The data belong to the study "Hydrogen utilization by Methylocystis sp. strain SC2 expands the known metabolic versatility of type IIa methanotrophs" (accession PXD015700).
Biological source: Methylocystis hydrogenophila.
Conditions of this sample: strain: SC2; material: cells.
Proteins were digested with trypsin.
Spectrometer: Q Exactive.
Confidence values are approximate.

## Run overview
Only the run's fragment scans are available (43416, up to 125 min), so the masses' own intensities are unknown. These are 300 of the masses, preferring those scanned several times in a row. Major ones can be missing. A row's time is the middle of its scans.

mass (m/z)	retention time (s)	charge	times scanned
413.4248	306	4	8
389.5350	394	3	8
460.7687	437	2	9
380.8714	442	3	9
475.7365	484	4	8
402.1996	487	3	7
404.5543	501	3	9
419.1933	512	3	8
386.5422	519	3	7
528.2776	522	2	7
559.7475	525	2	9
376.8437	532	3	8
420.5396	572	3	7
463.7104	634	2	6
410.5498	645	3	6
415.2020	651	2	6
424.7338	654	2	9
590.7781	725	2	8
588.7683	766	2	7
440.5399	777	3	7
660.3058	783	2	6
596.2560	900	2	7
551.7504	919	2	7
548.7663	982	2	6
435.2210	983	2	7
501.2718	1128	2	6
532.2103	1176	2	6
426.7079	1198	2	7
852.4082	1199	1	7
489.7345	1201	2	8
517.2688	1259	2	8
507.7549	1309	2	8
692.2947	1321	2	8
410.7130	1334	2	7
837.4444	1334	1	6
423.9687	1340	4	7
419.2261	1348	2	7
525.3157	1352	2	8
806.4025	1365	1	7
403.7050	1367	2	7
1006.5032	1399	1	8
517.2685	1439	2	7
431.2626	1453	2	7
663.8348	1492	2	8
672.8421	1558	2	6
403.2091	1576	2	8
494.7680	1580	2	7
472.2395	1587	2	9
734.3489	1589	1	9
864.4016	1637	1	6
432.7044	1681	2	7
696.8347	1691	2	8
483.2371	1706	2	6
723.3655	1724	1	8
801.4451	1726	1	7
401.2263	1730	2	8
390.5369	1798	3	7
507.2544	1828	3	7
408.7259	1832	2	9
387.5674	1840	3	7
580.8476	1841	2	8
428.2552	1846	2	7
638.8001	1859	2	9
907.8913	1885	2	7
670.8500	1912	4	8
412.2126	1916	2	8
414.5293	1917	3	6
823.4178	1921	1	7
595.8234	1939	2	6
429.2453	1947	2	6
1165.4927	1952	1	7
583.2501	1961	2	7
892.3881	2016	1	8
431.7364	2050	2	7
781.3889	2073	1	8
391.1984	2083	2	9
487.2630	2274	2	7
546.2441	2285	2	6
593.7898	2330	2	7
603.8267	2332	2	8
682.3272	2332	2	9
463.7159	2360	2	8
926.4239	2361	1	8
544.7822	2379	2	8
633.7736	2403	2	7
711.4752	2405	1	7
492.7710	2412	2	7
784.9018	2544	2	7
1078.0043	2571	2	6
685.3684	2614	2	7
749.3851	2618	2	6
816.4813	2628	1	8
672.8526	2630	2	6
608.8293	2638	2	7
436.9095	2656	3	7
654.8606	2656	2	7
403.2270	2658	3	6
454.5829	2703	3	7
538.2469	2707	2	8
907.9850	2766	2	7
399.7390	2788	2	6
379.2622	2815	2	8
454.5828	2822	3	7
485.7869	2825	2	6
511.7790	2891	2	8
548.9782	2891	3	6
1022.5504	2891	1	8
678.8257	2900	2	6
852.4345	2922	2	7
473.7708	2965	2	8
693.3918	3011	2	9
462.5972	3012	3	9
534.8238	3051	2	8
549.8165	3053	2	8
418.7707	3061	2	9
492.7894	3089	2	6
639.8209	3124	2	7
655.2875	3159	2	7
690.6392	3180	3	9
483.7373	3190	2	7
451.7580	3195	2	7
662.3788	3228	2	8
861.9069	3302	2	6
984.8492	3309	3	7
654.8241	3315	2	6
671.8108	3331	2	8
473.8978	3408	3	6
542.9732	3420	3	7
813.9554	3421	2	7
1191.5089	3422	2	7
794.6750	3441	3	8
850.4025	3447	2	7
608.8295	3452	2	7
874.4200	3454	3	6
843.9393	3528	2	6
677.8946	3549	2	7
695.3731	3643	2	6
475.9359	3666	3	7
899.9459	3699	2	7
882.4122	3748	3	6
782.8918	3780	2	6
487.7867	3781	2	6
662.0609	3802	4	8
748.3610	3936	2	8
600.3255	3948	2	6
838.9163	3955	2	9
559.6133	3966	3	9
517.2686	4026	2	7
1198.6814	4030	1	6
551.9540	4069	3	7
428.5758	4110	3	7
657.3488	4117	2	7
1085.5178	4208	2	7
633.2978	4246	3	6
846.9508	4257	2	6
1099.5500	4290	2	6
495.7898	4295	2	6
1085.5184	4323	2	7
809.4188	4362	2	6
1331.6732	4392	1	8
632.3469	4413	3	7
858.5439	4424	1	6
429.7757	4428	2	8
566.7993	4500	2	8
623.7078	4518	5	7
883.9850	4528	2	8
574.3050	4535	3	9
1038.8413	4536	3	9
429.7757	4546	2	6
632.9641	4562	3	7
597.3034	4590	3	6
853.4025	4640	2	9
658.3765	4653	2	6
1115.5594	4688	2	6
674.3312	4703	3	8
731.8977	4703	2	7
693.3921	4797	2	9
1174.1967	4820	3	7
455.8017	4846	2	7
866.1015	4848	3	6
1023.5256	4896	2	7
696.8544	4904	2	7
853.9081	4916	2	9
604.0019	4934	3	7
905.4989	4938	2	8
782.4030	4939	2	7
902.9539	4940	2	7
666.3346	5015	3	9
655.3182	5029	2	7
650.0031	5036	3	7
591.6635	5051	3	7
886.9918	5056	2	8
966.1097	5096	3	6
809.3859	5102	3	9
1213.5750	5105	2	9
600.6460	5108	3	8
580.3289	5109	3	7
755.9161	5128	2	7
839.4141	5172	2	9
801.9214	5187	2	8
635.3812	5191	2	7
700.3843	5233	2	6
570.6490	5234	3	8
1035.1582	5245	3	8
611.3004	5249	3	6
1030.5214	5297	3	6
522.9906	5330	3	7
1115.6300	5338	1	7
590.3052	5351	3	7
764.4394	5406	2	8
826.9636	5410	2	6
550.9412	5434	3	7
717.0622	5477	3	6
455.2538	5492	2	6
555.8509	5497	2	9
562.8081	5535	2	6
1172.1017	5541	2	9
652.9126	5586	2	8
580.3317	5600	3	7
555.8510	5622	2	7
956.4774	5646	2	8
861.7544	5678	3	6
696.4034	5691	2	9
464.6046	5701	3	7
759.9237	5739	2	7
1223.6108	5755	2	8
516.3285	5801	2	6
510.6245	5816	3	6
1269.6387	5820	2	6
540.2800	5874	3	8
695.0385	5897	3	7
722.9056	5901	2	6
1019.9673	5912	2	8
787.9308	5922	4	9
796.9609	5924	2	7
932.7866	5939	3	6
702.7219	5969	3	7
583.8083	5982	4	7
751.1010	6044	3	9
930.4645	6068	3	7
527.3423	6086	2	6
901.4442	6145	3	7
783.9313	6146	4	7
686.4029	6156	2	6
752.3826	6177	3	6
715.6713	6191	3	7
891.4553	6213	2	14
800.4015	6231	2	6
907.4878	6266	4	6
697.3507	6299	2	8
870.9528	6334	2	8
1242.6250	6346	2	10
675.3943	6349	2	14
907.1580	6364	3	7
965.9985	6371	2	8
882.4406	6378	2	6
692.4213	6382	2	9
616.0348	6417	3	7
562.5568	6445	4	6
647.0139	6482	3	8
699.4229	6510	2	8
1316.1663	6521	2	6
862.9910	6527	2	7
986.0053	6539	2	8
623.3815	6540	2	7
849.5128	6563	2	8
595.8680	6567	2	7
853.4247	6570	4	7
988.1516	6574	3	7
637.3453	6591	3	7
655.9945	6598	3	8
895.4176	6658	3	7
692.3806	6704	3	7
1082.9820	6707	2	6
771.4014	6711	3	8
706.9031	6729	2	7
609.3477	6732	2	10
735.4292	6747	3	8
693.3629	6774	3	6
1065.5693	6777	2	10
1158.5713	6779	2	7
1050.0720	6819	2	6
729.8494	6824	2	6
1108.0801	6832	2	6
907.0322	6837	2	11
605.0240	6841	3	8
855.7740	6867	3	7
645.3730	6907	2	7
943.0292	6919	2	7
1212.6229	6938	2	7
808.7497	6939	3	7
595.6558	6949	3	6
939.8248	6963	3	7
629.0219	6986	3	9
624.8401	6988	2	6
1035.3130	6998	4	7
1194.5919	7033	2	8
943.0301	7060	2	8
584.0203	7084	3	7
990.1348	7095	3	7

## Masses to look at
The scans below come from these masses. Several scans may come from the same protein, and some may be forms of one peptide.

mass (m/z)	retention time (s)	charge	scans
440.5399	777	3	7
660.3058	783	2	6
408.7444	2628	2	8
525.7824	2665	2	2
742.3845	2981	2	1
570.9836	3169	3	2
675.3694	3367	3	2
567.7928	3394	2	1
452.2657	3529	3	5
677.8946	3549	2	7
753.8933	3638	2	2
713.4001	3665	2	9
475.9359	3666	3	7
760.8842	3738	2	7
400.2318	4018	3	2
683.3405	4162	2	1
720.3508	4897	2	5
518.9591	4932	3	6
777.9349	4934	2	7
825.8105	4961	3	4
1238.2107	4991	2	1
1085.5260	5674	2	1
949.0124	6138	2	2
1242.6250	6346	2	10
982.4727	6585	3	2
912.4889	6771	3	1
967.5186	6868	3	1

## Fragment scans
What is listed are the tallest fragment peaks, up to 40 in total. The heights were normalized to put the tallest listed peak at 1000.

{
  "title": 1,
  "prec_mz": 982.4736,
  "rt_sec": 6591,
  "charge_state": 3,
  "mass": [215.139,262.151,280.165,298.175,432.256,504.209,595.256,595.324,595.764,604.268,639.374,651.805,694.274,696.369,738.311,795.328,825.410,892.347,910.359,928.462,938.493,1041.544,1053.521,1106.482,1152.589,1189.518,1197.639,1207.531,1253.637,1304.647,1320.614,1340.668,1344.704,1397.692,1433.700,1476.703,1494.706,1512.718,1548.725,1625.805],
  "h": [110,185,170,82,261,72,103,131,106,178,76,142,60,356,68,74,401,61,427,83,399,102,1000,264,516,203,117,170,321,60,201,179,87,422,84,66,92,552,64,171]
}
Assignment: GDMKDFTDPVTLLDGSTVDLETYGISR (99%)
From: Methane monooxygenase/ammonia monooxygenase subunit B (F7D13_05015, A0ABX6EKH0, Methylocystis rosea)
Peaks accounted for: 262.151 is y2, 432.256 is y4, 595.324 is y5, 696.369 is y6, 825.410 is y7, 938.493 is y8, 1053.521 is y9, 1152.589 is y10, 1253.637 is y11, 1340.668 is y12, 1397.692 is y13, 1512.718 is y14, 1625.805 is y15, 795.328 is b7, 910.359 is b8, 504.209 is b9++, 1106.482 is b10, 1207.531 is b11, 604.268 is b11++, 1320.614 is b12, 1433.700 is b13, 1548.725 is b14, 1494.706 is y14-H2O, 892.347 is b8-H2O, 1189.518 is b11-H2O, 651.805 is b12-H2O++, 215.139 is internal TL, 280.165 is internal PVT-H2O, 298.175 is internal PVT, 639.374 is internal PVTLLD

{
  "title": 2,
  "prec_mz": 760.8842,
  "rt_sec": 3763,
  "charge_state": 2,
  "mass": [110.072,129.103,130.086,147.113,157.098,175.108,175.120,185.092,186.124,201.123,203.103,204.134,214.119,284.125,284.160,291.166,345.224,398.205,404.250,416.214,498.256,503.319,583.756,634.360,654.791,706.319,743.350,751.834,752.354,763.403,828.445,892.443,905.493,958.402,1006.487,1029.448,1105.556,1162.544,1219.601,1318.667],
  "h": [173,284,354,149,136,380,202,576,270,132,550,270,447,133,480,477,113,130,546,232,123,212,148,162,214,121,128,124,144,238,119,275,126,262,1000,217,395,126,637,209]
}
Assignment: TTVNVNEEMVLSGK (99%)
From: Methane monooxygenase/ammonia monooxygenase subunit B (F7D13_05015, A0ABX6EKH0, Methylocystis rosea)
Peaks accounted for: 147.113 is y1, 204.134 is y2, 291.166 is y3, 404.250 is y4, 503.319 is y5, 634.360 is y6, 763.403 is y7, 892.443 is y8, 1006.487 is y9, 1105.556 is y10, 1219.601 is y11, 1318.667 is y12, 203.103 is b2, 416.214 is b4, 129.103 is y1-H2O, 130.086 is y1-NH3, 186.124 is y2-H2O, 185.092 is b2-H2O, 284.160 is b3-H2O, 398.205 is b4-H2O, 498.256 is b5-NH3, 175.108 is a2, 201.123 is internal TV, 214.119 is internal VN

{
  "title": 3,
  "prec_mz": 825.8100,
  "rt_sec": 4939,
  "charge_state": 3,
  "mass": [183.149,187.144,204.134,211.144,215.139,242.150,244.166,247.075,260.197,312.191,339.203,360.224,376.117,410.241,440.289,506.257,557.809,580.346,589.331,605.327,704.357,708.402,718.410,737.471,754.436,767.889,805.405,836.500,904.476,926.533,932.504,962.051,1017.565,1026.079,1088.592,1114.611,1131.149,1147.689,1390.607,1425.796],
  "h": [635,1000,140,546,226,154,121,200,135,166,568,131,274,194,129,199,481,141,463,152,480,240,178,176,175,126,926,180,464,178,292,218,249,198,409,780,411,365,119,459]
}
Assignment: TIPLQAGLQKPLTPLVTDGTAGVGK (99%)
From: Methane monooxygenase/ammonia monooxygenase subunit B (F7D13_05015, A0ABX6EKH0, Methylocystis rosea)
Peaks accounted for: 204.134 is y2, 360.224 is y4, 589.331 is y7, 704.357 is y8, 805.405 is y9, 904.476 is y10, 1017.565 is y11, 1114.611 is y12, 557.809 is y12++, 1425.796 is y15, 926.533 is y19++, 962.051 is y20++, 1026.079 is y21++, 1131.149 is y23++, 754.436 is y23+++, 215.139 is b2, 312.191 is b3, 1147.689 is b11, 187.144 is a2, 183.149 is internal IP-CO, 211.144 is internal IP, 242.150 is internal LQ, 339.203 is internal PLQ, 410.241 is internal PLQA, 440.289 is internal KPLT, 580.346 is internal PLQAGL

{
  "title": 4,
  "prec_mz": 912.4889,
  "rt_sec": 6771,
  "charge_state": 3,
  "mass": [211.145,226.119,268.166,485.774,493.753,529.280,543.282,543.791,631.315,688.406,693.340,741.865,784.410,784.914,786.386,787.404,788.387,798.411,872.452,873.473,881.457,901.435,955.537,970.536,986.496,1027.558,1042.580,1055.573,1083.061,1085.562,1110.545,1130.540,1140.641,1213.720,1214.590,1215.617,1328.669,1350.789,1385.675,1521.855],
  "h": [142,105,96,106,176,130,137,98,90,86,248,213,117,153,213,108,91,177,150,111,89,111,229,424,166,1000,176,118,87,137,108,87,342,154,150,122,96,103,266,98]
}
Assignment: WHVHAQINVEGGGPIIGPGQWIEIK (90%)
From: a variant or close relative of Methane monooxygenase/ammonia monooxygenase subunit B (F7D13_05015, A0ABX6EKH0, Methylocystis rosea)
Peaks accounted for: 688.406 is y5, 873.473 is y7, 970.536 is y8, 485.774 is y8++, 1027.558 is y9, 1140.641 is y10, 1350.789 is y12, 1521.855 is y15, 631.315 is b5, 872.452 is b7, 986.496 is b8, 493.753 is b8++, 1085.562 is b9, 543.282 is b9++, 1214.590 is b10, 1328.669 is b12, 1385.675 is b13, 693.340 is b13++, 741.865 is b14++, 798.411 is b15++, 211.145 is internal PI, 268.166 is internal GPI

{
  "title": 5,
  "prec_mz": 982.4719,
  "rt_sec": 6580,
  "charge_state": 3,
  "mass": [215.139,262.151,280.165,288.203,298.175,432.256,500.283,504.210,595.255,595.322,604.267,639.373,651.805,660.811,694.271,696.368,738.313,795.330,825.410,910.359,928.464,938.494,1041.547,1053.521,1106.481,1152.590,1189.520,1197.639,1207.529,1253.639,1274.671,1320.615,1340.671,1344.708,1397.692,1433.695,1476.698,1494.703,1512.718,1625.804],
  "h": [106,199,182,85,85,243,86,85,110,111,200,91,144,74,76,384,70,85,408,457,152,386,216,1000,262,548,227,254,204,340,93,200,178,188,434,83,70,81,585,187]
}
The same precursor as scan 1 and at about the same time. Shared peaks include scan 1's y8, y9, y10, y11, y12, y13, y14 and y15.
Assignment: GDMKDFTDPVTLLDGSTVDLETYGISR (99%)
From: Methane monooxygenase/ammonia monooxygenase subunit B (F7D13_05015, A0ABX6EKH0, Methylocystis rosea)
Peaks accounted for: 262.151 is y2, 432.256 is y4, 595.322 is y5, 696.368 is y6, 825.410 is y7, 938.494 is y8, 1053.521 is y9, 1152.590 is y10, 1253.639 is y11, 1340.671 is y12, 1397.692 is y13, 1512.718 is y14, 1625.804 is y15, 795.330 is b7, 910.359 is b8, 504.210 is b9++, 1106.481 is b10, 1207.529 is b11, 604.267 is b11++, 1320.615 is b12, 660.811 is b12++, 1433.695 is b13, 1494.703 is y14-H2O, 1189.520 is b11-H2O, 651.805 is b12-H2O++, 215.139 is internal TL, 280.165 is internal PVT-H2O, 298.175 is internal PVT, 639.373 is internal PVTLLD

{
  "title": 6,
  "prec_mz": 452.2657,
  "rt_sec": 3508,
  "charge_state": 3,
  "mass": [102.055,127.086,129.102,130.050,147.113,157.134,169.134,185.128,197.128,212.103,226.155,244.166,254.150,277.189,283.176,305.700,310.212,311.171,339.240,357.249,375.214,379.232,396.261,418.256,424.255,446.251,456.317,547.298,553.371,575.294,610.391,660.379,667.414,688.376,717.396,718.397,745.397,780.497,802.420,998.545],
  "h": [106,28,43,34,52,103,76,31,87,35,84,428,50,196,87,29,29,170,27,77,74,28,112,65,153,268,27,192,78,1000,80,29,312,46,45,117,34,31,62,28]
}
Assignment: RFAAEIGGPVIPK (99%)
From: Methane monooxygenase/ammonia monooxygenase subunit B (F7D13_05015, A0ABX6EKH0, Methylocystis rosea)
Peaks accounted for: 147.113 is y1, 244.166 is y2, 357.249 is y3, 456.317 is y4, 553.371 is y5, 277.189 is y5++, 610.391 is y6, 305.700 is y6++, 667.414 is y7, 780.497 is y8, 375.214 is b3, 446.251 is b4, 575.294 is b5, 688.376 is b6, 745.397 is b7, 802.420 is b8, 998.545 is b10, 129.102 is y1-H2O, 226.155 is y2-H2O, 339.240 is y3-H2O, 418.256 is a4, 547.298 is a5, 660.379 is a6, 169.134 is internal PV-CO, 197.128 is internal PV, 212.103 is internal GGP, 254.150 is internal GPV, 310.212 is internal PVI, 311.171 is internal GGPV, 102.055 is imm E

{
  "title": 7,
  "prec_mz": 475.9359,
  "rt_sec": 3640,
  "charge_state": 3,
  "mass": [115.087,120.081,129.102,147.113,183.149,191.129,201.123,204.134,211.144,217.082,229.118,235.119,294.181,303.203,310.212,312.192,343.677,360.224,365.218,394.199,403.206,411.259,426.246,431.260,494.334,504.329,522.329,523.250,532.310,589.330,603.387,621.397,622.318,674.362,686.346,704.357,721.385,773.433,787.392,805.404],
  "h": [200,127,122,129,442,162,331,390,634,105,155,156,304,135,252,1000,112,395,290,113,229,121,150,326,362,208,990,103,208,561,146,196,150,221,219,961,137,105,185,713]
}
Against scan 3, this peptide measures about 1049.62 Da lighter. Shared peaks include scan 3's y2, y4, y7, y8 and y9.
Assignment: PLTPLVTDGTAGVGK (99%)
From: Methane monooxygenase/ammonia monooxygenase subunit B (F7D13_05015, A0ABX6EKH0, Methylocystis rosea)
Peaks accounted for: 147.113 is y1, 204.134 is y2, 303.203 is y3, 360.224 is y4, 431.260 is y5, 532.310 is y6, 589.330 is y7, 704.357 is y8, 805.404 is y9, 403.206 is y9++, 211.144 is b2, 312.192 is b3, 522.329 is b5, 621.397 is b6, 129.102 is y1-H2O, 686.346 is y8-H2O, 343.677 is y8-H2O++, 787.392 is y9-H2O, 394.199 is y9-H2O++, 294.181 is b3-H2O, 603.387 is b6-H2O, 183.149 is a2, 494.334 is a5, 201.123 is internal VT, 217.082 is internal TD, 310.212 is internal PLV, 411.259 is internal TPLV

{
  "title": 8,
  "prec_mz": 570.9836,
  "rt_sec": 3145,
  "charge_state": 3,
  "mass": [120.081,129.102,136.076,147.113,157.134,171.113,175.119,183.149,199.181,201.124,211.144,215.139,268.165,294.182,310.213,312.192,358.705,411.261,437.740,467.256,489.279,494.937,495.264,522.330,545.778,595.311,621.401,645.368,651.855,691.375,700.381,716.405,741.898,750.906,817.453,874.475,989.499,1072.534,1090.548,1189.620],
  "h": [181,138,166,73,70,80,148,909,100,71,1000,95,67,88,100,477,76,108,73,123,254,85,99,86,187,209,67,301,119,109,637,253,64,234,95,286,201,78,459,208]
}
Against scan 7, this peptide measures about 285.14 Da heavier. Shared peaks include that scan's b2, b3, b5 and b6. Shifted by that mass: scan 7's y2 to 489.279 (y4 here), y4 to 645.368 (y6 here), y5 to 716.405 (y7 here), y6 to 817.453 (y8 here), y7 to 874.475 (y9 here).
Assignment: PLTPLVTDGTAGVGKER (99%)
From: Methane monooxygenase/ammonia monooxygenase subunit B (F7D13_05015, A0ABX6EKH0, Methylocystis rosea)
Peaks accounted for: 175.119 is y1, 489.279 is y4, 645.368 is y6, 716.405 is y7, 358.705 is y7++, 817.453 is y8, 874.475 is y9, 437.740 is y9++, 989.499 is y10, 1090.548 is y11, 545.778 is y11++, 1189.620 is y12, 595.311 is y12++, 651.855 is y13++, 700.381 is y14++, 467.256 is y14+++, 750.906 is y15++, 211.144 is b2, 312.192 is b3, 522.330 is b5, 621.401 is b6, 1072.534 is y11-H2O, 691.375 is y14-H2O++, 741.898 is y15-H2O++, 294.182 is b3-H2O, 183.149 is a2, 201.124 is internal VT, 215.139 is internal LT, 310.213 is internal PLV, 411.261 is internal TPLV

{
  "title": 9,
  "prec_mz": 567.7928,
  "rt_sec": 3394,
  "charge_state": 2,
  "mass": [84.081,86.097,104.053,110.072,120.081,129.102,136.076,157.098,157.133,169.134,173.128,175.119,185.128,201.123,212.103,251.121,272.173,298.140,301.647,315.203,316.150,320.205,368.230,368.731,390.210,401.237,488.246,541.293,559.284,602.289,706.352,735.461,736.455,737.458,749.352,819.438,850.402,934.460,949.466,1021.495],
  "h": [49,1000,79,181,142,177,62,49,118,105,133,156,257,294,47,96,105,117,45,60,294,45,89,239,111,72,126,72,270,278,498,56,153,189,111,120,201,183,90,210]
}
Assignment: LSDIFASPER (99%)
From: ATP phosphoribosyltransferase regulatory subunit (F7D13_14285, A0ABX6EME6, Methylocystis rosea)
Peaks accounted for: 175.119 is y1, 488.246 is y4, 559.284 is y5, 706.352 is y6, 819.438 is y7, 934.460 is y8, 1021.495 is y9, 201.123 is b2, 316.150 is b3, 298.140 is b3-H2O, 173.128 is a2, 86.097 is imm L/I, 120.081 is imm F

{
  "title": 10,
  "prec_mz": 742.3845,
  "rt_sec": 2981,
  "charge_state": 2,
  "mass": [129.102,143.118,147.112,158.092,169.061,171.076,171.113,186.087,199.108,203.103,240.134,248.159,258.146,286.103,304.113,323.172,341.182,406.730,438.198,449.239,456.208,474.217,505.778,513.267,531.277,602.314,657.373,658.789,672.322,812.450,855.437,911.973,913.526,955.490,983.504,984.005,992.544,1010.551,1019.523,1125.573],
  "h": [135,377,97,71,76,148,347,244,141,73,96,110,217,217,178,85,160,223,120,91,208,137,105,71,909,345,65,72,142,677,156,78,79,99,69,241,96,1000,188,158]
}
Assignment: GLSTDPTPIAPGETK (99%)
From: Methane monooxygenase/ammonia monooxygenase subunit B (F7D13_05015, A0ABX6EKH0, Methylocystis rosea)
Peaks accounted for: 147.112 is y1, 248.159 is y2, 531.277 is y5, 602.314 is y6, 812.450 is y8, 406.730 is y8++, 1010.551 is y10, 505.778 is y10++, 1125.573 is y11, 171.113 is b2, 258.146 is b3, 474.217 is b5, 672.322 is b7, 129.102 is y1-H2O, 513.267 is y5-H2O, 992.544 is y10-H2O, 240.134 is b3-H2O, 341.182 is b4-H2O, 456.208 is b5-H2O, 143.118 is a2, 199.108 is internal PT, 286.103 is internal STD-H2O, 304.113 is internal STD

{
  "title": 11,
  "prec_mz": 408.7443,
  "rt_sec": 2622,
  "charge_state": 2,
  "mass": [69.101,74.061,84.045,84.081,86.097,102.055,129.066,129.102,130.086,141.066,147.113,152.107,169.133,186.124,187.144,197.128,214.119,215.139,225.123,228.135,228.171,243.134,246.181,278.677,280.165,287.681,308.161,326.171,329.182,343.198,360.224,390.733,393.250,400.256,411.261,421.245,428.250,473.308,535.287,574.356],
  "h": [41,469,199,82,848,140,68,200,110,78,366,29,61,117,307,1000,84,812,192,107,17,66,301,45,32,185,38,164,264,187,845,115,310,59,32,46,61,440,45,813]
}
Assignment: ELTINVK (99%)
From: Methane monooxygenase/ammonia monooxygenase subunit B (F7D13_05015, A0ABX6EKH0, Methylocystis rosea)
Peaks accounted for: 147.113 is y1, 246.181 is y2, 360.224 is y3, 473.308 is y4, 574.356 is y5, 287.681 is y5++, 243.134 is b2, 129.102 is y1-H2O, 130.086 is y1-NH3, 228.171 is y2-H2O, 343.198 is y3-NH3, 278.677 is y5-H2O++, 225.123 is b2-H2O, 326.171 is b3-H2O, 102.055 is a1, 215.139 is a2, 186.124 is internal NV-CO, 214.119 is internal NV, 228.135 is internal IN, 329.182 is internal TIN, 428.250 is internal TINV, 74.061 is imm T, 84.045 is imm E-H2O, 84.081 is imm K-NH3, 86.097 is imm L/I

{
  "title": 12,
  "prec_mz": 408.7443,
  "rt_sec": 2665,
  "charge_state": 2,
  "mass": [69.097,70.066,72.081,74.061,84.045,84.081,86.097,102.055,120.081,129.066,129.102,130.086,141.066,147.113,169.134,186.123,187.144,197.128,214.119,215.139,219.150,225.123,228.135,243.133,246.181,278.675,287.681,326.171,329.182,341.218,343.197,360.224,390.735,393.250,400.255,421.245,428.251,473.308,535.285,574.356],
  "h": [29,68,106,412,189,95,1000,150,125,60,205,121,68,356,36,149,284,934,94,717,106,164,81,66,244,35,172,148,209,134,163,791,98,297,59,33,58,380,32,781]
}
The same precursor as scan 11. Shared peaks include scan 11's b2, y1, y2, y3, y4, y5 and y5++.
Assignment: ELTINVK (99%)
From: Methane monooxygenase/ammonia monooxygenase subunit B (F7D13_05015, A0ABX6EKH0, Methylocystis rosea)
Peaks accounted for: 147.113 is y1, 246.181 is y2, 360.224 is y3, 473.308 is y4, 574.356 is y5, 287.681 is y5++, 243.133 is b2, 129.102 is y1-H2O, 130.086 is y1-NH3, 343.197 is y3-NH3, 278.675 is y5-H2O++, 225.123 is b2-H2O, 326.171 is b3-H2O, 102.055 is a1, 215.139 is a2, 186.123 is internal NV-CO, 214.119 is internal NV, 228.135 is internal IN, 329.182 is internal TIN, 428.251 is internal TINV, 72.081 is imm V, 74.061 is imm T, 84.045 is imm E-H2O, 84.081 is imm K-NH3, 86.097 is imm L/I

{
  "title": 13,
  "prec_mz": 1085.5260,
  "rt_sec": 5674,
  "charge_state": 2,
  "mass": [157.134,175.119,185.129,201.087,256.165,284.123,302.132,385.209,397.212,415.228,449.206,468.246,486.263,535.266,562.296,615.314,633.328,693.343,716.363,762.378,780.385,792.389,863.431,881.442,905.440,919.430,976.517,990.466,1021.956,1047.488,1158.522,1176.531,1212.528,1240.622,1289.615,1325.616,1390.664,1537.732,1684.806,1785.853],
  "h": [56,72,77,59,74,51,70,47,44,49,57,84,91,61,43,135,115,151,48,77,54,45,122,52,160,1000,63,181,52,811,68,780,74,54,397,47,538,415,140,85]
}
Assignment: ALAETFFTIEGAPESASAAMR (99%)
From: a variant or close relative of ATP phosphoribosyltransferase regulatory subunit (F7D13_14285, A0ABX6EME6, Methylocystis rosea)
Peaks accounted for: 175.119 is y1, 535.266 is y5, 919.430 is y9, 990.466 is y10, 1047.488 is y11, 1176.531 is y12, 1289.615 is y13, 1390.664 is y14, 1537.732 is y15, 1684.806 is y16, 1785.853 is y17, 185.129 is b2, 256.165 is b3, 385.209 is b4, 633.328 is b6, 881.442 is b8, 1158.522 is y12-H2O, 468.246 is b5-H2O, 615.314 is b6-H2O, 762.378 is b7-H2O, 863.431 is b8-H2O, 976.517 is b9-H2O, 157.134 is a2, 201.087 is internal AE, 449.206 is internal AETF

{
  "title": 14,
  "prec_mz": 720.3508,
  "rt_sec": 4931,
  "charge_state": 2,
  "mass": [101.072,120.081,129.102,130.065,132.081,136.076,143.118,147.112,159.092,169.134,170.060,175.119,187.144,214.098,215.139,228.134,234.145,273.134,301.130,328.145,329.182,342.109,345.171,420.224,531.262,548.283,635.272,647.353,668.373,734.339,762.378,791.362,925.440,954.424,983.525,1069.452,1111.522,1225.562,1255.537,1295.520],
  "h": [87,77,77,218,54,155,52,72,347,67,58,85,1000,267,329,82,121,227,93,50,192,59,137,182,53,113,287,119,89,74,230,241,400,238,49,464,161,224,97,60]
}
Assignment: TLNWYDVQWSK (99%)
From: Methane monooxygenase/ammonia monooxygenase subunit B (F7D13_05015, A0ABX6EKH0, Methylocystis rosea)
Peaks accounted for: 147.112 is y1, 234.145 is y2, 420.224 is y3, 548.283 is y4, 647.353 is y5, 762.378 is y6, 925.440 is y7, 1111.522 is y8, 1225.562 is y9, 215.139 is b2, 329.182 is b3, 129.102 is y1-H2O, 531.262 is y4-NH3, 187.144 is a2, 228.134 is internal LN, 273.134 is internal NW-CO, 301.130 is internal NW, 101.072 is imm Q, 136.076 is imm Y, 159.092 is imm W

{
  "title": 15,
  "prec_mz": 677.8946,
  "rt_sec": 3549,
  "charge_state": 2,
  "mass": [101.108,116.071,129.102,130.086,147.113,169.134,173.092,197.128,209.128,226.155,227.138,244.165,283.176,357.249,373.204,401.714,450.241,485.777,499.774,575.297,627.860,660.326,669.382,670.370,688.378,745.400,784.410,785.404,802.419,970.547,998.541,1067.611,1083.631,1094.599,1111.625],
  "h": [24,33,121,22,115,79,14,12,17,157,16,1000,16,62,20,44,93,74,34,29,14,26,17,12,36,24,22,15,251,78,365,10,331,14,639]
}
Same neutral mass as scan 6, in a different charge state. Shared peaks include that scan's b5, b6, b7, b8, b10, y1, y2 and y3.
Assignment: RFAAEIGGPVIPK (99%)
From: Methane monooxygenase/ammonia monooxygenase subunit B (F7D13_05015, A0ABX6EKH0, Methylocystis rosea)
Peaks accounted for: 147.113 is y1, 244.165 is y2, 357.249 is y3, 575.297 is b5, 688.378 is b6, 745.400 is b7, 373.204 is b7++, 802.419 is b8, 401.714 is b8++, 450.241 is b9++, 998.541 is b10, 499.774 is b10++, 1111.625 is b11, 129.102 is y1-H2O, 130.086 is y1-NH3, 226.155 is y2-H2O, 227.138 is y2-NH3, 670.370 is b6-H2O, 784.410 is b8-H2O, 1094.599 is b11-NH3, 970.547 is a10, 1083.631 is a11, 669.382 is prec-NH3++, 169.134 is internal PV-CO, 197.128 is internal PV, 101.108 is imm K

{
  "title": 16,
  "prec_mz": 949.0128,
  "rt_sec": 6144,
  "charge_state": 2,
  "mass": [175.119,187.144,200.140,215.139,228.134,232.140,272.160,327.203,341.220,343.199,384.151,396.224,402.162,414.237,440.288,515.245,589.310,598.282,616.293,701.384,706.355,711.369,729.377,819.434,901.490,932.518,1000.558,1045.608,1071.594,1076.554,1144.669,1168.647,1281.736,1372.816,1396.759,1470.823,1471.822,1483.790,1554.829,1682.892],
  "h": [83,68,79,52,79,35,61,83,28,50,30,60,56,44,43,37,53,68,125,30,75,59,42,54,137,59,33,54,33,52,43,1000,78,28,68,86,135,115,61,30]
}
Assignment: TLGAASDIPAVGAAIWIDR (99%)
From: ATP phosphoribosyltransferase regulatory subunit (F7D13_14285, A0ABX6EME6, Methylocystis rosea)
Peaks accounted for: 175.119 is y1, 589.310 is y4, 901.490 is y8, 1000.558 is y9, 1071.594 is y10, 1168.647 is y11, 1281.736 is y12, 1396.759 is y13, 1483.790 is y14, 1554.829 is y15, 1682.892 is y17, 215.139 is b2, 272.160 is b3, 343.199 is b4, 414.237 is b5, 616.293 is b7, 729.377 is b8, 396.224 is b5-H2O, 598.282 is b7-H2O, 711.369 is b8-H2O, 187.144 is a2, 701.384 is a8, 228.134 is internal AVG

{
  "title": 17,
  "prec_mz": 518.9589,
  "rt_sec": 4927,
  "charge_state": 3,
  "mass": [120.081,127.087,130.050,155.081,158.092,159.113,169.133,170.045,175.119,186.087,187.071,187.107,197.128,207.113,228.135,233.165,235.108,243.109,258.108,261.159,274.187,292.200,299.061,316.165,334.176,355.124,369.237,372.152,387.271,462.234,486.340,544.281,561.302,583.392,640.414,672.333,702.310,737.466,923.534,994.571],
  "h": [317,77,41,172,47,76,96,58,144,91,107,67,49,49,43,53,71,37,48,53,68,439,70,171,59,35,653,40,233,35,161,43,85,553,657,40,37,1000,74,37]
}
Assignment: VSFLNAGEPGPVLVR (99%)
From: Methane monooxygenase/ammonia monooxygenase subunit B (F7D13_05015, A0ABX6EKH0, Methylocystis rosea)
Peaks accounted for: 175.119 is y1, 274.187 is y2, 387.271 is y3, 486.340 is y4, 583.392 is y5, 292.200 is y5++, 640.414 is y6, 737.466 is y7, 369.237 is y7++, 923.534 is y9, 994.571 is y10, 187.107 is b2, 334.176 is b3, 561.302 is b5, 158.092 is y1-NH3, 316.165 is b3-H2O, 544.281 is b5-NH3, 672.333 is b7-NH3, 159.113 is a2, 127.087 is internal PG-CO, 155.081 is internal PG, 169.133 is internal PV-CO, 186.087 is internal NA, 187.071 is internal GE, 197.128 is internal PV, 207.113 is internal SF-CO, 228.135 is internal LN, 233.165 is internal FL-CO, 235.108 is internal SF, 243.109 is internal NAG, 258.108 is internal AGE, 261.159 is internal FL, 372.152 is internal NAGE, 462.234 is internal SFLN, 120.081 is imm F

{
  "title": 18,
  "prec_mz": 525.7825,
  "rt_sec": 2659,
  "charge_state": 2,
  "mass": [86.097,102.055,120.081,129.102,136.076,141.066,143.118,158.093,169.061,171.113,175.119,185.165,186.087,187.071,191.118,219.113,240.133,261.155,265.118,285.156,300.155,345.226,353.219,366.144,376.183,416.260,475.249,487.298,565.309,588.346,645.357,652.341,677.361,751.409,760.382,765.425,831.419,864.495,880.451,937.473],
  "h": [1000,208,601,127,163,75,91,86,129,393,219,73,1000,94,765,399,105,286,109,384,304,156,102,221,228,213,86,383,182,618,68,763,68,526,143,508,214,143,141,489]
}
Assignment: LGEYTAAGLR (99%)
From: Methane monooxygenase/ammonia monooxygenase subunit B (F7D13_05015, A0ABX6EKH0, Methylocystis rosea)
Peaks accounted for: 175.119 is y1, 345.226 is y3, 416.260 is y4, 487.298 is y5, 588.346 is y6, 751.409 is y7, 880.451 is y8, 937.473 is y9, 171.113 is b2, 300.155 is b3, 158.093 is y1-NH3, 143.118 is a2, 169.061 is internal GE-H2O, 187.071 is internal GE, 265.118 is internal YT, 86.097 is imm L/I, 102.055 is imm E, 136.076 is imm Y

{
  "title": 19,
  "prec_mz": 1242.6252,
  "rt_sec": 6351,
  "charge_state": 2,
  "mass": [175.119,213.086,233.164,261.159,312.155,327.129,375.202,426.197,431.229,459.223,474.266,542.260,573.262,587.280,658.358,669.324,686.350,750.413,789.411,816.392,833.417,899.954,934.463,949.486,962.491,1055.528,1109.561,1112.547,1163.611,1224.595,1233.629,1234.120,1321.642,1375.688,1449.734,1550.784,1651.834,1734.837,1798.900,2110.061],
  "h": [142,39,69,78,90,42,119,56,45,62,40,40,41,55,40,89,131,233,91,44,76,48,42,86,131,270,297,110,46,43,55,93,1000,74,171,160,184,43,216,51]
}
Assignment: FLNPDVFTTKPDFPDYLLADR (99%)
From: Methane monooxygenase/ammonia monooxygenase subunit B (F7D13_05015, A0ABX6EKH0, Methylocystis rosea)
Peaks accounted for: 175.119 is y1, 474.266 is y4, 750.413 is y6, 962.491 is y8, 1109.561 is y9, 1224.595 is y10, 1321.642 is y11, 1449.734 is y12, 1550.784 is y13, 1651.834 is y14, 1798.900 is y15, 899.954 is y15++, 949.486 is y16++, 2110.061 is y18, 1055.528 is y18++, 1112.547 is y19++, 261.159 is b2, 375.202 is b3, 587.280 is b5, 686.350 is b6, 833.417 is b7, 934.463 is b8, 1163.611 is b10, 1375.688 is b12, 1734.837 is b15, 669.324 is b6-NH3, 816.392 is b7-NH3, 233.164 is a2, 658.358 is a6, 1233.629 is prec-H2O++, 1234.120 is prec-NH3++, 213.086 is internal PD, 312.155 is internal PDV, 327.129 is internal NPD, 426.197 is internal NPDV, 459.223 is internal PDVF

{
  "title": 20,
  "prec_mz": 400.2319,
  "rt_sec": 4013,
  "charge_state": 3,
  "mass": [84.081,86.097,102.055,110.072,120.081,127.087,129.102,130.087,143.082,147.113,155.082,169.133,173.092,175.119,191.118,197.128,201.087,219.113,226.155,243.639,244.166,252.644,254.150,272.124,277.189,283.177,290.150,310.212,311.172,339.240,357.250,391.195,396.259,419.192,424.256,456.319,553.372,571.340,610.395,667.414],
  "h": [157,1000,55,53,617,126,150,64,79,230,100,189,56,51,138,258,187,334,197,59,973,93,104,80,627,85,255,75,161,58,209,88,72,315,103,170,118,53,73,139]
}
Against scan 15, the neutral mass is about 156.10 Da lighter. Shared peaks include that scan's y1, y2 and y3. Shifted by that mass: scan 15's b5 to 419.192 (b4 here).
Assignment: FAAEIGGPVIPK (99%)
From: Methane monooxygenase/ammonia monooxygenase subunit B (F7D13_05015, A0ABX6EKH0, Methylocystis rosea)
Peaks accounted for: 147.113 is y1, 244.166 is y2, 357.250 is y3, 456.319 is y4, 553.372 is y5, 277.189 is y5++, 610.395 is y6, 667.414 is y7, 219.113 is b2, 290.150 is b3, 419.192 is b4, 129.102 is y1-H2O, 130.087 is y1-NH3, 226.155 is y2-H2O, 339.240 is y3-H2O, 191.118 is a2, 391.195 is a4, 127.087 is internal GP-CO, 143.082 is internal AA, 155.082 is internal GP, 169.133 is internal PV-CO, 173.092 is internal AE-CO, 197.128 is internal PV, 201.087 is internal AE, 254.150 is internal GPV, 272.124 is internal AAE, 310.212 is internal PVI, 311.172 is internal GGPV, 84.081 is imm K-NH3, 86.097 is imm L/I, 102.055 is imm E, 120.081 is imm F

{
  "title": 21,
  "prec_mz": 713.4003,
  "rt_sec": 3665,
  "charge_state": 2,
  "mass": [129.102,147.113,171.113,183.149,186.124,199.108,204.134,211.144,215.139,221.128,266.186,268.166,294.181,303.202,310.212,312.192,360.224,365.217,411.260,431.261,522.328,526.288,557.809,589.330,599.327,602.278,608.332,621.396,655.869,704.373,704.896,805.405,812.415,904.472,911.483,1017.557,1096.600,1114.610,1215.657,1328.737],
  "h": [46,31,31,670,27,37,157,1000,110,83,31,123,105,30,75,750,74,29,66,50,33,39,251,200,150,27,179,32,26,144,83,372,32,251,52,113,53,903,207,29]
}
The same neutral mass as scan 7, at another charge and at about the same time. The peaks in common include that scan's b6, y1, y2, y3, y4, y5, y7 and y9.
Assignment: PLTPLVTDGTAGVGK (99%)
From: Methane monooxygenase/ammonia monooxygenase subunit B (F7D13_05015, A0ABX6EKH0, Methylocystis rosea)
Peaks accounted for: 147.113 is y1, 204.134 is y2, 303.202 is y3, 360.224 is y4, 431.261 is y5, 589.330 is y7, 805.405 is y9, 904.472 is y10, 1017.557 is y11, 1114.610 is y12, 557.809 is y12++, 1215.657 is y13, 608.332 is y13++, 1328.737 is y14, 211.144 is b2, 312.192 is b3, 522.328 is b5, 621.396 is b6, 129.102 is y1-H2O, 186.124 is y2-H2O, 1096.600 is y12-H2O, 599.327 is y13-H2O++, 655.869 is y14-H2O++, 294.181 is b3-H2O, 183.149 is a2, 171.113 is internal TP-CO, 199.108 is internal TP, 215.139 is internal LT, 310.212 is internal PLV, 411.260 is internal TPLV, 526.288 is internal PLVTD

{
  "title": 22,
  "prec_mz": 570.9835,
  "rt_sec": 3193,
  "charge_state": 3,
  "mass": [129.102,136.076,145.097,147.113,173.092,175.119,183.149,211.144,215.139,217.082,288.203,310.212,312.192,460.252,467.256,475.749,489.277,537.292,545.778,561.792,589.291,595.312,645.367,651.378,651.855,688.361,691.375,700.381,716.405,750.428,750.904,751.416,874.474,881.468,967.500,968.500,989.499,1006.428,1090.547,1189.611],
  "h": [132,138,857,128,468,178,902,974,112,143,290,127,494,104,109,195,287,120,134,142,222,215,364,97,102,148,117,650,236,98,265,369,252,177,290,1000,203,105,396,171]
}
Same precursor as scan 8. The peaks in common include scan 8's y11, y11++, y12, y12++, y13++, y14++, y14+++ and y15++.
Assignment: PLTPLVTDGTAGVGKER (99%)
From: Methane monooxygenase/ammonia monooxygenase subunit B (F7D13_05015, A0ABX6EKH0, Methylocystis rosea)
Peaks accounted for: 175.119 is y1, 489.277 is y4, 645.367 is y6, 716.405 is y7, 874.474 is y9, 989.499 is y10, 1090.547 is y11, 545.778 is y11++, 1189.611 is y12, 595.312 is y12++, 651.855 is y13++, 700.381 is y14++, 467.256 is y14+++, 750.904 is y15++, 211.144 is b2, 312.192 is b3, 691.375 is y14-H2O++, 183.149 is a2, 145.097 is internal TA-CO, 173.092 is internal TA, 215.139 is internal LT, 217.082 is internal TD, 310.212 is internal PLV

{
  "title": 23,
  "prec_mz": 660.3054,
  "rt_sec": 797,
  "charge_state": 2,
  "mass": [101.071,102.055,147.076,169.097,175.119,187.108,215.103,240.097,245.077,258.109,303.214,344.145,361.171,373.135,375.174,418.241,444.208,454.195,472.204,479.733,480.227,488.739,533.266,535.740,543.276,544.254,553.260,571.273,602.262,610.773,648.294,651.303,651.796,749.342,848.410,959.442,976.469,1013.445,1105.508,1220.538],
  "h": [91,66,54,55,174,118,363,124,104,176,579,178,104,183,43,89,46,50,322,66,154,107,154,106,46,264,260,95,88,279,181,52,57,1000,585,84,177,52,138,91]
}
Assignment: VDEQVTDDDKR (99%)
From: Methane monooxygenase/ammonia monooxygenase subunit B (F7D13_05015, A0ABX6EKH0, Methylocystis rosea)
Peaks accounted for: 175.119 is y1, 303.214 is y2, 418.241 is y3, 533.266 is y4, 648.294 is y5, 749.342 is y6, 375.174 is y6++, 848.410 is y7, 976.469 is y8, 488.739 is y8++, 1105.508 is y9, 553.260 is y9++, 1220.538 is y10, 610.773 is y10++, 215.103 is b2, 344.145 is b3, 472.204 is b4, 571.273 is b5, 959.442 is y8-NH3, 479.733 is y8-H2O++, 480.227 is y8-NH3++, 544.254 is y9-H2O++, 602.262 is y10-NH3++, 454.195 is b4-H2O, 187.108 is a2, 444.208 is a4, 543.276 is a5, 651.303 is prec-H2O++, 651.796 is prec-NH3++, 240.097 is internal EQ-H2O, 245.077 is internal DE, 258.109 is internal EQ, 373.135 is internal DEQ, 101.071 is imm Q, 102.055 is imm E

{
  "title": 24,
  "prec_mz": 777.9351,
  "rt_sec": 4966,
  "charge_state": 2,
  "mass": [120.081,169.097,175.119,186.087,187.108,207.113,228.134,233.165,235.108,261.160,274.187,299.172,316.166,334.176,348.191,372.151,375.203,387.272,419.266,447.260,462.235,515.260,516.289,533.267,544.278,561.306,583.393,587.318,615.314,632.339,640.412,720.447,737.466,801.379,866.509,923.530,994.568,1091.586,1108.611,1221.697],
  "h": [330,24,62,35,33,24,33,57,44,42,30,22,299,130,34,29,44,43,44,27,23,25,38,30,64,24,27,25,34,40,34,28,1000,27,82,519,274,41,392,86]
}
The same neutral mass as scan 17, at another charge. The peaks in common include that scan's y1, y2, y3, y5, y6, y7, y9 and y10.
Assignment: VSFLNAGEPGPVLVR (99%)
From: Methane monooxygenase/ammonia monooxygenase subunit B (F7D13_05015, A0ABX6EKH0, Methylocystis rosea)
Peaks accounted for: 175.119 is y1, 274.187 is y2, 387.272 is y3, 583.393 is y5, 640.412 is y6, 737.466 is y7, 866.509 is y8, 923.530 is y9, 994.568 is y10, 1108.611 is y11, 1221.697 is y12, 187.108 is b2, 334.176 is b3, 447.260 is b4, 561.306 is b5, 632.339 is b6, 720.447 is y7-NH3, 1091.586 is y11-NH3, 169.097 is b2-H2O, 316.166 is b3-H2O, 544.278 is b5-NH3, 615.314 is b6-NH3, 801.379 is b8-NH3, 419.266 is a4, 186.087 is internal NA, 207.113 is internal SF-CO, 228.134 is internal LN, 233.165 is internal FL-CO, 235.108 is internal SF, 261.160 is internal FL, 299.172 is internal LNA, 348.191 is internal SFL, 372.151 is internal NAGE, 375.203 is internal FLN, 462.235 is internal SFLN, 120.081 is imm F

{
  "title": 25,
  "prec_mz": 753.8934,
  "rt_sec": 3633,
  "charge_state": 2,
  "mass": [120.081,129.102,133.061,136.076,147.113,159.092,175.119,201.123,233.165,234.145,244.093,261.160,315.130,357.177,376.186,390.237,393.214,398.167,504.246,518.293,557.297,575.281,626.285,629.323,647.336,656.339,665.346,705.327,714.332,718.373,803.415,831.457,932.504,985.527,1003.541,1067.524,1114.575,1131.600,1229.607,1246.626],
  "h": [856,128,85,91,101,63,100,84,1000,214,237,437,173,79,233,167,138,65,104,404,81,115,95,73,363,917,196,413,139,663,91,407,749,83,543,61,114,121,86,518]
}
Assignment: FLDQATLAEGAGVSK (99%)
From: ATP phosphoribosyltransferase regulatory subunit (F7D13_14285, A0ABX6EME6, Methylocystis rosea)
Peaks accounted for: 147.113 is y1, 234.145 is y2, 390.237 is y4, 518.293 is y6, 647.336 is y7, 718.373 is y8, 831.457 is y9, 932.504 is y10, 1003.541 is y11, 1131.600 is y12, 1246.626 is y13, 261.160 is b2, 376.186 is b3, 504.246 is b4, 575.281 is b5, 129.102 is y1-H2O, 629.323 is y7-H2O, 985.527 is y11-H2O, 1114.575 is y12-NH3, 557.297 is y12-H2O++, 1229.607 is y13-NH3, 233.165 is a2, 244.093 is internal DQ, 315.130 is internal DQA, 357.177 is internal LDQ, 120.081 is imm F

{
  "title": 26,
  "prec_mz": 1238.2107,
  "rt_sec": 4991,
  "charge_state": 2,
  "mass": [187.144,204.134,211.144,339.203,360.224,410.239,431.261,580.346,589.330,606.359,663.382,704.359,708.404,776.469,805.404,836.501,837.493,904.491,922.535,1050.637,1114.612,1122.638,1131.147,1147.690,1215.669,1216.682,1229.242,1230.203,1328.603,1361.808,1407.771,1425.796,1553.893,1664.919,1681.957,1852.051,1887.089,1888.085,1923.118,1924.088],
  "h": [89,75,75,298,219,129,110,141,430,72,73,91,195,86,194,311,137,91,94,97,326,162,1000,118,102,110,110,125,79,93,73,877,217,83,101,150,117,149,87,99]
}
The same neutral mass as scan 3, at another charge. Recurring here: scan 3's y2, y4, y7, y8, y9, y12, y15 and y23++.
Assignment: TIPLQAGLQKPLTPLVTDGTAGVGK (99%)
From: Methane monooxygenase/ammonia monooxygenase subunit B (F7D13_05015, A0ABX6EKH0, Methylocystis rosea)
Peaks accounted for: 204.134 is y2, 360.224 is y4, 431.261 is y5, 589.330 is y7, 704.359 is y8, 805.404 is y9, 1114.612 is y12, 1215.669 is y13, 1425.796 is y15, 1553.893 is y16, 1681.957 is y17, 1852.051 is y19, 1131.147 is y23++, 922.535 is b9, 1050.637 is b10, 1147.690 is b11, 1361.808 is b13, 1887.089 is b18, 1407.771 is y15-H2O, 1664.919 is y17-NH3, 1122.638 is y23-NH3++, 606.359 is b6-H2O, 663.382 is b7-H2O, 776.469 is b8-H2O, 187.144 is a2, 211.144 is internal IP, 339.203 is internal PLQ, 410.239 is internal PLQA, 580.346 is internal PLQAGL, 1216.682 is y13 isotope, 1888.085 is b18 isotope

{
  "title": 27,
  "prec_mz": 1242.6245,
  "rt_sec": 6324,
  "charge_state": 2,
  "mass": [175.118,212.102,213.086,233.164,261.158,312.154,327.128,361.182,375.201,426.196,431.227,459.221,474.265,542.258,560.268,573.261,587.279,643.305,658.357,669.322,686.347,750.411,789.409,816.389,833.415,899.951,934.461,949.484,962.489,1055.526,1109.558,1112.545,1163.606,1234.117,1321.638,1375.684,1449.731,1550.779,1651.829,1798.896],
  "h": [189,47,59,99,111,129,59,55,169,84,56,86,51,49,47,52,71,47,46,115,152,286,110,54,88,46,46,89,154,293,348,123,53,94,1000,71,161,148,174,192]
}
Same precursor as scan 19 and at about the same time. The peaks in common include that scan's y12, y13, y14, y15, y15++, y16++, y18++ and y19++.
Assignment: FLNPDVFTTKPDFPDYLLADR (99%)
From: Methane monooxygenase/ammonia monooxygenase subunit B (F7D13_05015, A0ABX6EKH0, Methylocystis rosea)
Peaks accounted for: 175.118 is y1, 361.182 is y3, 474.265 is y4, 750.411 is y6, 962.489 is y8, 1109.558 is y9, 1321.638 is y11, 1449.731 is y12, 1550.779 is y13, 1651.829 is y14, 1798.896 is y15, 899.951 is y15++, 949.484 is y16++, 1055.526 is y18++, 1112.545 is y19++, 261.158 is b2, 375.201 is b3, 587.279 is b5, 686.347 is b6, 833.415 is b7, 934.461 is b8, 1163.606 is b10, 1375.684 is b12, 669.322 is b6-NH3, 816.389 is b7-NH3, 233.164 is a2, 658.357 is a6, 1234.117 is prec-NH3++, 212.102 is internal NP, 213.086 is internal PD, 312.154 is internal PDV, 327.128 is internal NPD, 426.196 is internal NPDV, 459.221 is internal PDVF, 560.268 is internal PDVFT

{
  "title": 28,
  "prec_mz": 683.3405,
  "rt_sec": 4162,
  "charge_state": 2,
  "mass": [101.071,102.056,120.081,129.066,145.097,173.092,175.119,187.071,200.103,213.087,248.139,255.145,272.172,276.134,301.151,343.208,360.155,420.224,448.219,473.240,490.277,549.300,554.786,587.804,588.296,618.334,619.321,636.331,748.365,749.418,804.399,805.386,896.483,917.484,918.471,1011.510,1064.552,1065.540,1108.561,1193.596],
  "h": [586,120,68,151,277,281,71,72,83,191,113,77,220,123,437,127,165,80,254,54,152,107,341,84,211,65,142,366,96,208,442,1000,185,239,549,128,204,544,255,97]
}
Assignment: TAQFIGEQ(+0.98)FAPR (98%)
From: a variant or close relative of Methane monooxygenase/ammonia monooxygenase subunit B (F7D13_05015, A0ABX6EKH0, Methylocystis rosea)
Peaks accounted for: 175.119 is y1, 272.172 is y2, 343.208 is y3, 490.277 is y4, 619.321 is y5, 748.365 is y6, 805.386 is y7, 918.471 is y8, 1065.540 is y9, 1193.596 is y10, 173.092 is b2, 301.151 is b3, 448.219 is b4, 255.145 is y2-NH3, 588.296 is y10-H2O++, 145.097 is a2, 420.224 is a4, 187.071 is internal GE, 200.103 is internal AQ, 248.139 is internal QF-CO, 276.134 is internal QF, 101.071 is imm Q, 102.056 is imm E, 120.081 is imm F

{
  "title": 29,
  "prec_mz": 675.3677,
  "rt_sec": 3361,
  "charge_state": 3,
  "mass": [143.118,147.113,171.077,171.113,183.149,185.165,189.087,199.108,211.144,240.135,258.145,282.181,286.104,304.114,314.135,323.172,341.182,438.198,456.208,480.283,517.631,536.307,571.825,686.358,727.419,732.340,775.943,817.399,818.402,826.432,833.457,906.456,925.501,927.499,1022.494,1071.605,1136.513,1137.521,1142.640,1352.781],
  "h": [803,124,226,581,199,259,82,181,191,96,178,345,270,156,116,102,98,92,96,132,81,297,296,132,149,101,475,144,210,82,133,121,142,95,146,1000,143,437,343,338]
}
Compared with scan 10, this peptide measures about 540.33 Da heavier. The peaks in common include that scan's b2, b3 and y1. Shifted by that mass, divided by the ion's charge: scan 10's y5 to 1071.605 (y10 here), y6 to 1142.640 (y11 here), y8 to 1352.781 (y13 here), y10++ to 775.943 (y15++ here).
Assignment: GLSTDPTPIAPGETKEIAVK (90%)
From: Methane monooxygenase/ammonia monooxygenase subunit B (F7D13_05015, A0ABX6EKH0, Methylocystis rosea)
Peaks accounted for: 147.113 is y1, 1071.605 is y10, 536.307 is y10++, 1142.640 is y11, 571.825 is y11++, 1352.781 is y13, 727.419 is y14++, 775.943 is y15++, 833.457 is y16++, 927.499 is y18++, 171.113 is b2, 258.145 is b3, 240.135 is b3-H2O, 341.182 is b4-H2O, 456.208 is b5-H2O, 143.118 is a2, 171.077 is internal ST-H2O, 183.149 is internal PI-CO, 189.087 is internal ST, 199.108 is internal PT, 211.144 is internal PI, 282.181 is internal PIA, 286.104 is internal STD-H2O, 304.114 is internal STD, 314.135 is internal TDP, 480.283 is internal PTPIA

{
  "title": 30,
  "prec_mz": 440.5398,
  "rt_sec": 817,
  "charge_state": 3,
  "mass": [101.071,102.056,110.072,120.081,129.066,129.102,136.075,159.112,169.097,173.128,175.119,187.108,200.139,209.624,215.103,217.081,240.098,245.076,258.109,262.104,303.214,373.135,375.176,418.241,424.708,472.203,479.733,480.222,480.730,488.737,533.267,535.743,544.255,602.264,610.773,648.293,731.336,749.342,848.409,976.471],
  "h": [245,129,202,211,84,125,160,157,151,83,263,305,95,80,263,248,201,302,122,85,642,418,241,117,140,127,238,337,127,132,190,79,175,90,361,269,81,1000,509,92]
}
Same neutral mass as scan 23, at another charge and at about the same time. Recurring here: scan 23's y4, y5, y6, y6++, y7, y8, y8++ and y10++.
Assignment: VDEQVTDDDKR (99%)
From: Methane monooxygenase/ammonia monooxygenase subunit B (F7D13_05015, A0ABX6EKH0, Methylocystis rosea)
Peaks accounted for: 175.119 is y1, 303.214 is y2, 418.241 is y3, 209.624 is y3++, 533.267 is y4, 648.293 is y5, 749.342 is y6, 375.176 is y6++, 848.409 is y7, 424.708 is y7++, 976.471 is y8, 488.737 is y8++, 610.773 is y10++, 215.103 is b2, 472.203 is b4, 731.336 is y6-H2O, 479.733 is y8-H2O++, 480.222 is y8-NH3++, 544.255 is y9-H2O++, 602.264 is y10-NH3++, 187.108 is a2, 217.081 is internal TD, 240.098 is internal EQ-H2O, 245.076 is internal DE, 258.109 is internal EQ, 373.135 is internal DEQ, 101.071 is imm Q, 102.056 is imm E

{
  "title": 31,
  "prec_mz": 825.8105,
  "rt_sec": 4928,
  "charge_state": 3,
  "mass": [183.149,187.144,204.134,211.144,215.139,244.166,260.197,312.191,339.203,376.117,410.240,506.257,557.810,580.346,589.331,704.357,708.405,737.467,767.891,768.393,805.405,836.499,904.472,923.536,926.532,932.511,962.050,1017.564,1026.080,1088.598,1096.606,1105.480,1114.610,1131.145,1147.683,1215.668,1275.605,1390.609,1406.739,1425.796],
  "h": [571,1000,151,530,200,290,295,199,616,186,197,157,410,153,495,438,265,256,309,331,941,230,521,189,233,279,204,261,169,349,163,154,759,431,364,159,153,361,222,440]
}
The same precursor as scan 3 and at about the same time. The peaks in common include scan 3's y11, y12, y12++, y15, y19++, y20++, y21++ and y23++.
Assignment: TIPLQAGLQKPLTPLVTDGTAGVGK (99%)
From: Methane monooxygenase/ammonia monooxygenase subunit B (F7D13_05015, A0ABX6EKH0, Methylocystis rosea)
Peaks accounted for: 204.134 is y2, 589.331 is y7, 704.357 is y8, 805.405 is y9, 904.472 is y10, 1017.564 is y11, 1114.610 is y12, 557.810 is y12++, 1215.668 is y13, 1425.796 is y15, 926.532 is y19++, 962.050 is y20++, 1026.080 is y21++, 1131.145 is y23++, 215.139 is b2, 312.191 is b3, 1147.683 is b11, 1096.606 is y12-H2O, 187.144 is a2, 183.149 is internal IP-CO, 211.144 is internal IP, 339.203 is internal PLQ, 410.240 is internal PLQA, 580.346 is internal PLQAGL

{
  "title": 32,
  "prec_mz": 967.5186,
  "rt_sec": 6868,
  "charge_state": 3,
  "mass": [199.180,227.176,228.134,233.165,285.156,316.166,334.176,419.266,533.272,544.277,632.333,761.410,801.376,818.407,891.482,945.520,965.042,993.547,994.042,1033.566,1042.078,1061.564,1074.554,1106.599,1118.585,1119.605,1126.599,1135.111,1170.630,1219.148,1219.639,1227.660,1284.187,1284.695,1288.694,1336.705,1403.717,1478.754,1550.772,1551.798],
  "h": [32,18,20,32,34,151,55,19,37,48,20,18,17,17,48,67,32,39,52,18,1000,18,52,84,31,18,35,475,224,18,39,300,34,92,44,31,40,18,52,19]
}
Relative to scan 17, the neutral mass is about 1345.68 Da heavier. Recurring here: scan 17's b3. Moved by the same mass, divided by the ion's charge: that scan's y5++ to 965.042 (y17++ here), y7++ to 1042.078 (y19++ here).
Assignment: VSFLNAGEPGPVLVRTAQFIGEQFAPR (90%)
From: a variant or close relative of Methane monooxygenase/ammonia monooxygenase subunit B (F7D13_05015, A0ABX6EKH0, Methylocystis rosea)
Peaks accounted for: 965.042 is y17++, 993.547 is y18++, 1042.078 is y19++, 1106.599 is y20++, 1135.111 is y21++, 1170.630 is y22++, 1227.660 is y23++, 1284.187 is y24++, 334.176 is b3, 818.407 is b8, 1033.566 is y19-NH3++, 1126.599 is y21-NH3++, 1219.148 is y23-NH3++, 316.166 is b3-H2O, 544.277 is b5-NH3, 801.376 is b8-NH3, 228.134 is internal LN, 994.042 is y18++ isotope, 1284.695 is y24++ isotope

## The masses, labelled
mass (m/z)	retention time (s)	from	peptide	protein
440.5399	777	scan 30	VDEQVTDDDKR	Methane monooxygenase/ammonia monooxygenase subunit B (A0ABX6EKH0)
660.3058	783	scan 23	VDEQVTDDDKR	Methane monooxygenase/ammonia monooxygenase subunit B (A0ABX6EKH0)
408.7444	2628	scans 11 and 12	ELTINVK	Methane monooxygenase/ammonia monooxygenase subunit B (A0ABX6EKH0)
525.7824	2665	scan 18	LGEYTAAGLR	Methane monooxygenase/ammonia monooxygenase subunit B (A0ABX6EKH0)
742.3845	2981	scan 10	GLSTDPTPIAPGETK	Methane monooxygenase/ammonia monooxygenase subunit B (A0ABX6EKH0)
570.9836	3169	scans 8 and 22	PLTPLVTDGTAGVGKER	Methane monooxygenase/ammonia monooxygenase subunit B (A0ABX6EKH0)
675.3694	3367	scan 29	GLSTDPTPIAPGETKEIAVK	Methane monooxygenase/ammonia monooxygenase subunit B (A0ABX6EKH0)
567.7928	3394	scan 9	LSDIFASPER	ATP phosphoribosyltransferase regulatory subunit (A0ABX6EME6)
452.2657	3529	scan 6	RFAAEIGGPVIPK	Methane monooxygenase/ammonia monooxygenase subunit B (A0ABX6EKH0)
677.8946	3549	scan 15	RFAAEIGGPVIPK	Methane monooxygenase/ammonia monooxygenase subunit B (A0ABX6EKH0)
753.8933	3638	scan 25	FLDQATLAEGAGVSK	ATP phosphoribosyltransferase regulatory subunit (A0ABX6EME6)
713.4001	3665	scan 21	PLTPLVTDGTAGVGK	Methane monooxygenase/ammonia monooxygenase subunit B (A0ABX6EKH0)
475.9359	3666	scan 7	PLTPLVTDGTAGVGK	Methane monooxygenase/ammonia monooxygenase subunit B (A0ABX6EKH0)
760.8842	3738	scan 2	TTVNVNEEMVLSGK	Methane monooxygenase/ammonia monooxygenase subunit B (A0ABX6EKH0)
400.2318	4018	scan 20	FAAEIGGPVIPK	Methane monooxygenase/ammonia monooxygenase subunit B (A0ABX6EKH0)
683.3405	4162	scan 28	TAQFIGEQ(+0.98)FAPR	a variant or close relative of Methane monooxygenase/ammonia monooxygenase subunit B (A0ABX6EKH0)
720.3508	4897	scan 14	TLNWYDVQWSK	Methane monooxygenase/ammonia monooxygenase subunit B (A0ABX6EKH0)
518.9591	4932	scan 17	VSFLNAGEPGPVLVR	Methane monooxygenase/ammonia monooxygenase subunit B (A0ABX6EKH0)
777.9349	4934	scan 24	VSFLNAGEPGPVLVR	Methane monooxygenase/ammonia monooxygenase subunit B (A0ABX6EKH0)
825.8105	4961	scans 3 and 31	TIPLQAGLQKPLTPLVTDGTAGVGK	Methane monooxygenase/ammonia monooxygenase subunit B (A0ABX6EKH0)
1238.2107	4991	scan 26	TIPLQAGLQKPLTPLVTDGTAGVGK	Methane monooxygenase/ammonia monooxygenase subunit B (A0ABX6EKH0)
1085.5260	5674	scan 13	ALAETFFTIEGAPESASAAMR	a variant or close relative of ATP phosphoribosyltransferase regulatory subunit (A0ABX6EME6)
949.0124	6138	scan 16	TLGAASDIPAVGAAIWIDR	ATP phosphoribosyltransferase regulatory subunit (A0ABX6EME6)
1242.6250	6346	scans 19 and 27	FLNPDVFTTKPDFPDYLLADR	Methane monooxygenase/ammonia monooxygenase subunit B (A0ABX6EKH0)
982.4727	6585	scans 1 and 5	GDMKDFTDPVTLLDGSTVDLETYGISR	Methane monooxygenase/ammonia monooxygenase subunit B (A0ABX6EKH0)
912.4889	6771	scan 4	WHVHAQINVEGGGPIIGPGQWIEIK	a variant or close relative of Methane monooxygenase/ammonia monooxygenase subunit B (A0ABX6EKH0)
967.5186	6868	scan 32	VSFLNAGEPGPVLVRTAQFIGEQFAPR	a variant or close relative of Methane monooxygenase/ammonia monooxygenase subunit B (A0ABX6EKH0)

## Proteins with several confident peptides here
- Scans 1, 2, 3, 4, 5, 6, 7, 8, 10, 11, 12, 14, 15, 17, 18, 19, 20, 21, 22, 23, 24, 26, 27, 28, 29, 30, 31 and 32: 18 peptides of Methane monooxygenase/ammonia monooxygenase subunit B (F7D13_05015, A0ABX6EKH0, Methylocystis rosea) or of its close relatives.
- Scans 9, 13, 16 and 25: 4 peptides of ATP phosphoribosyltransferase regulatory subunit (F7D13_14285, A0ABX6EME6, Methylocystis rosea) or of its close relatives.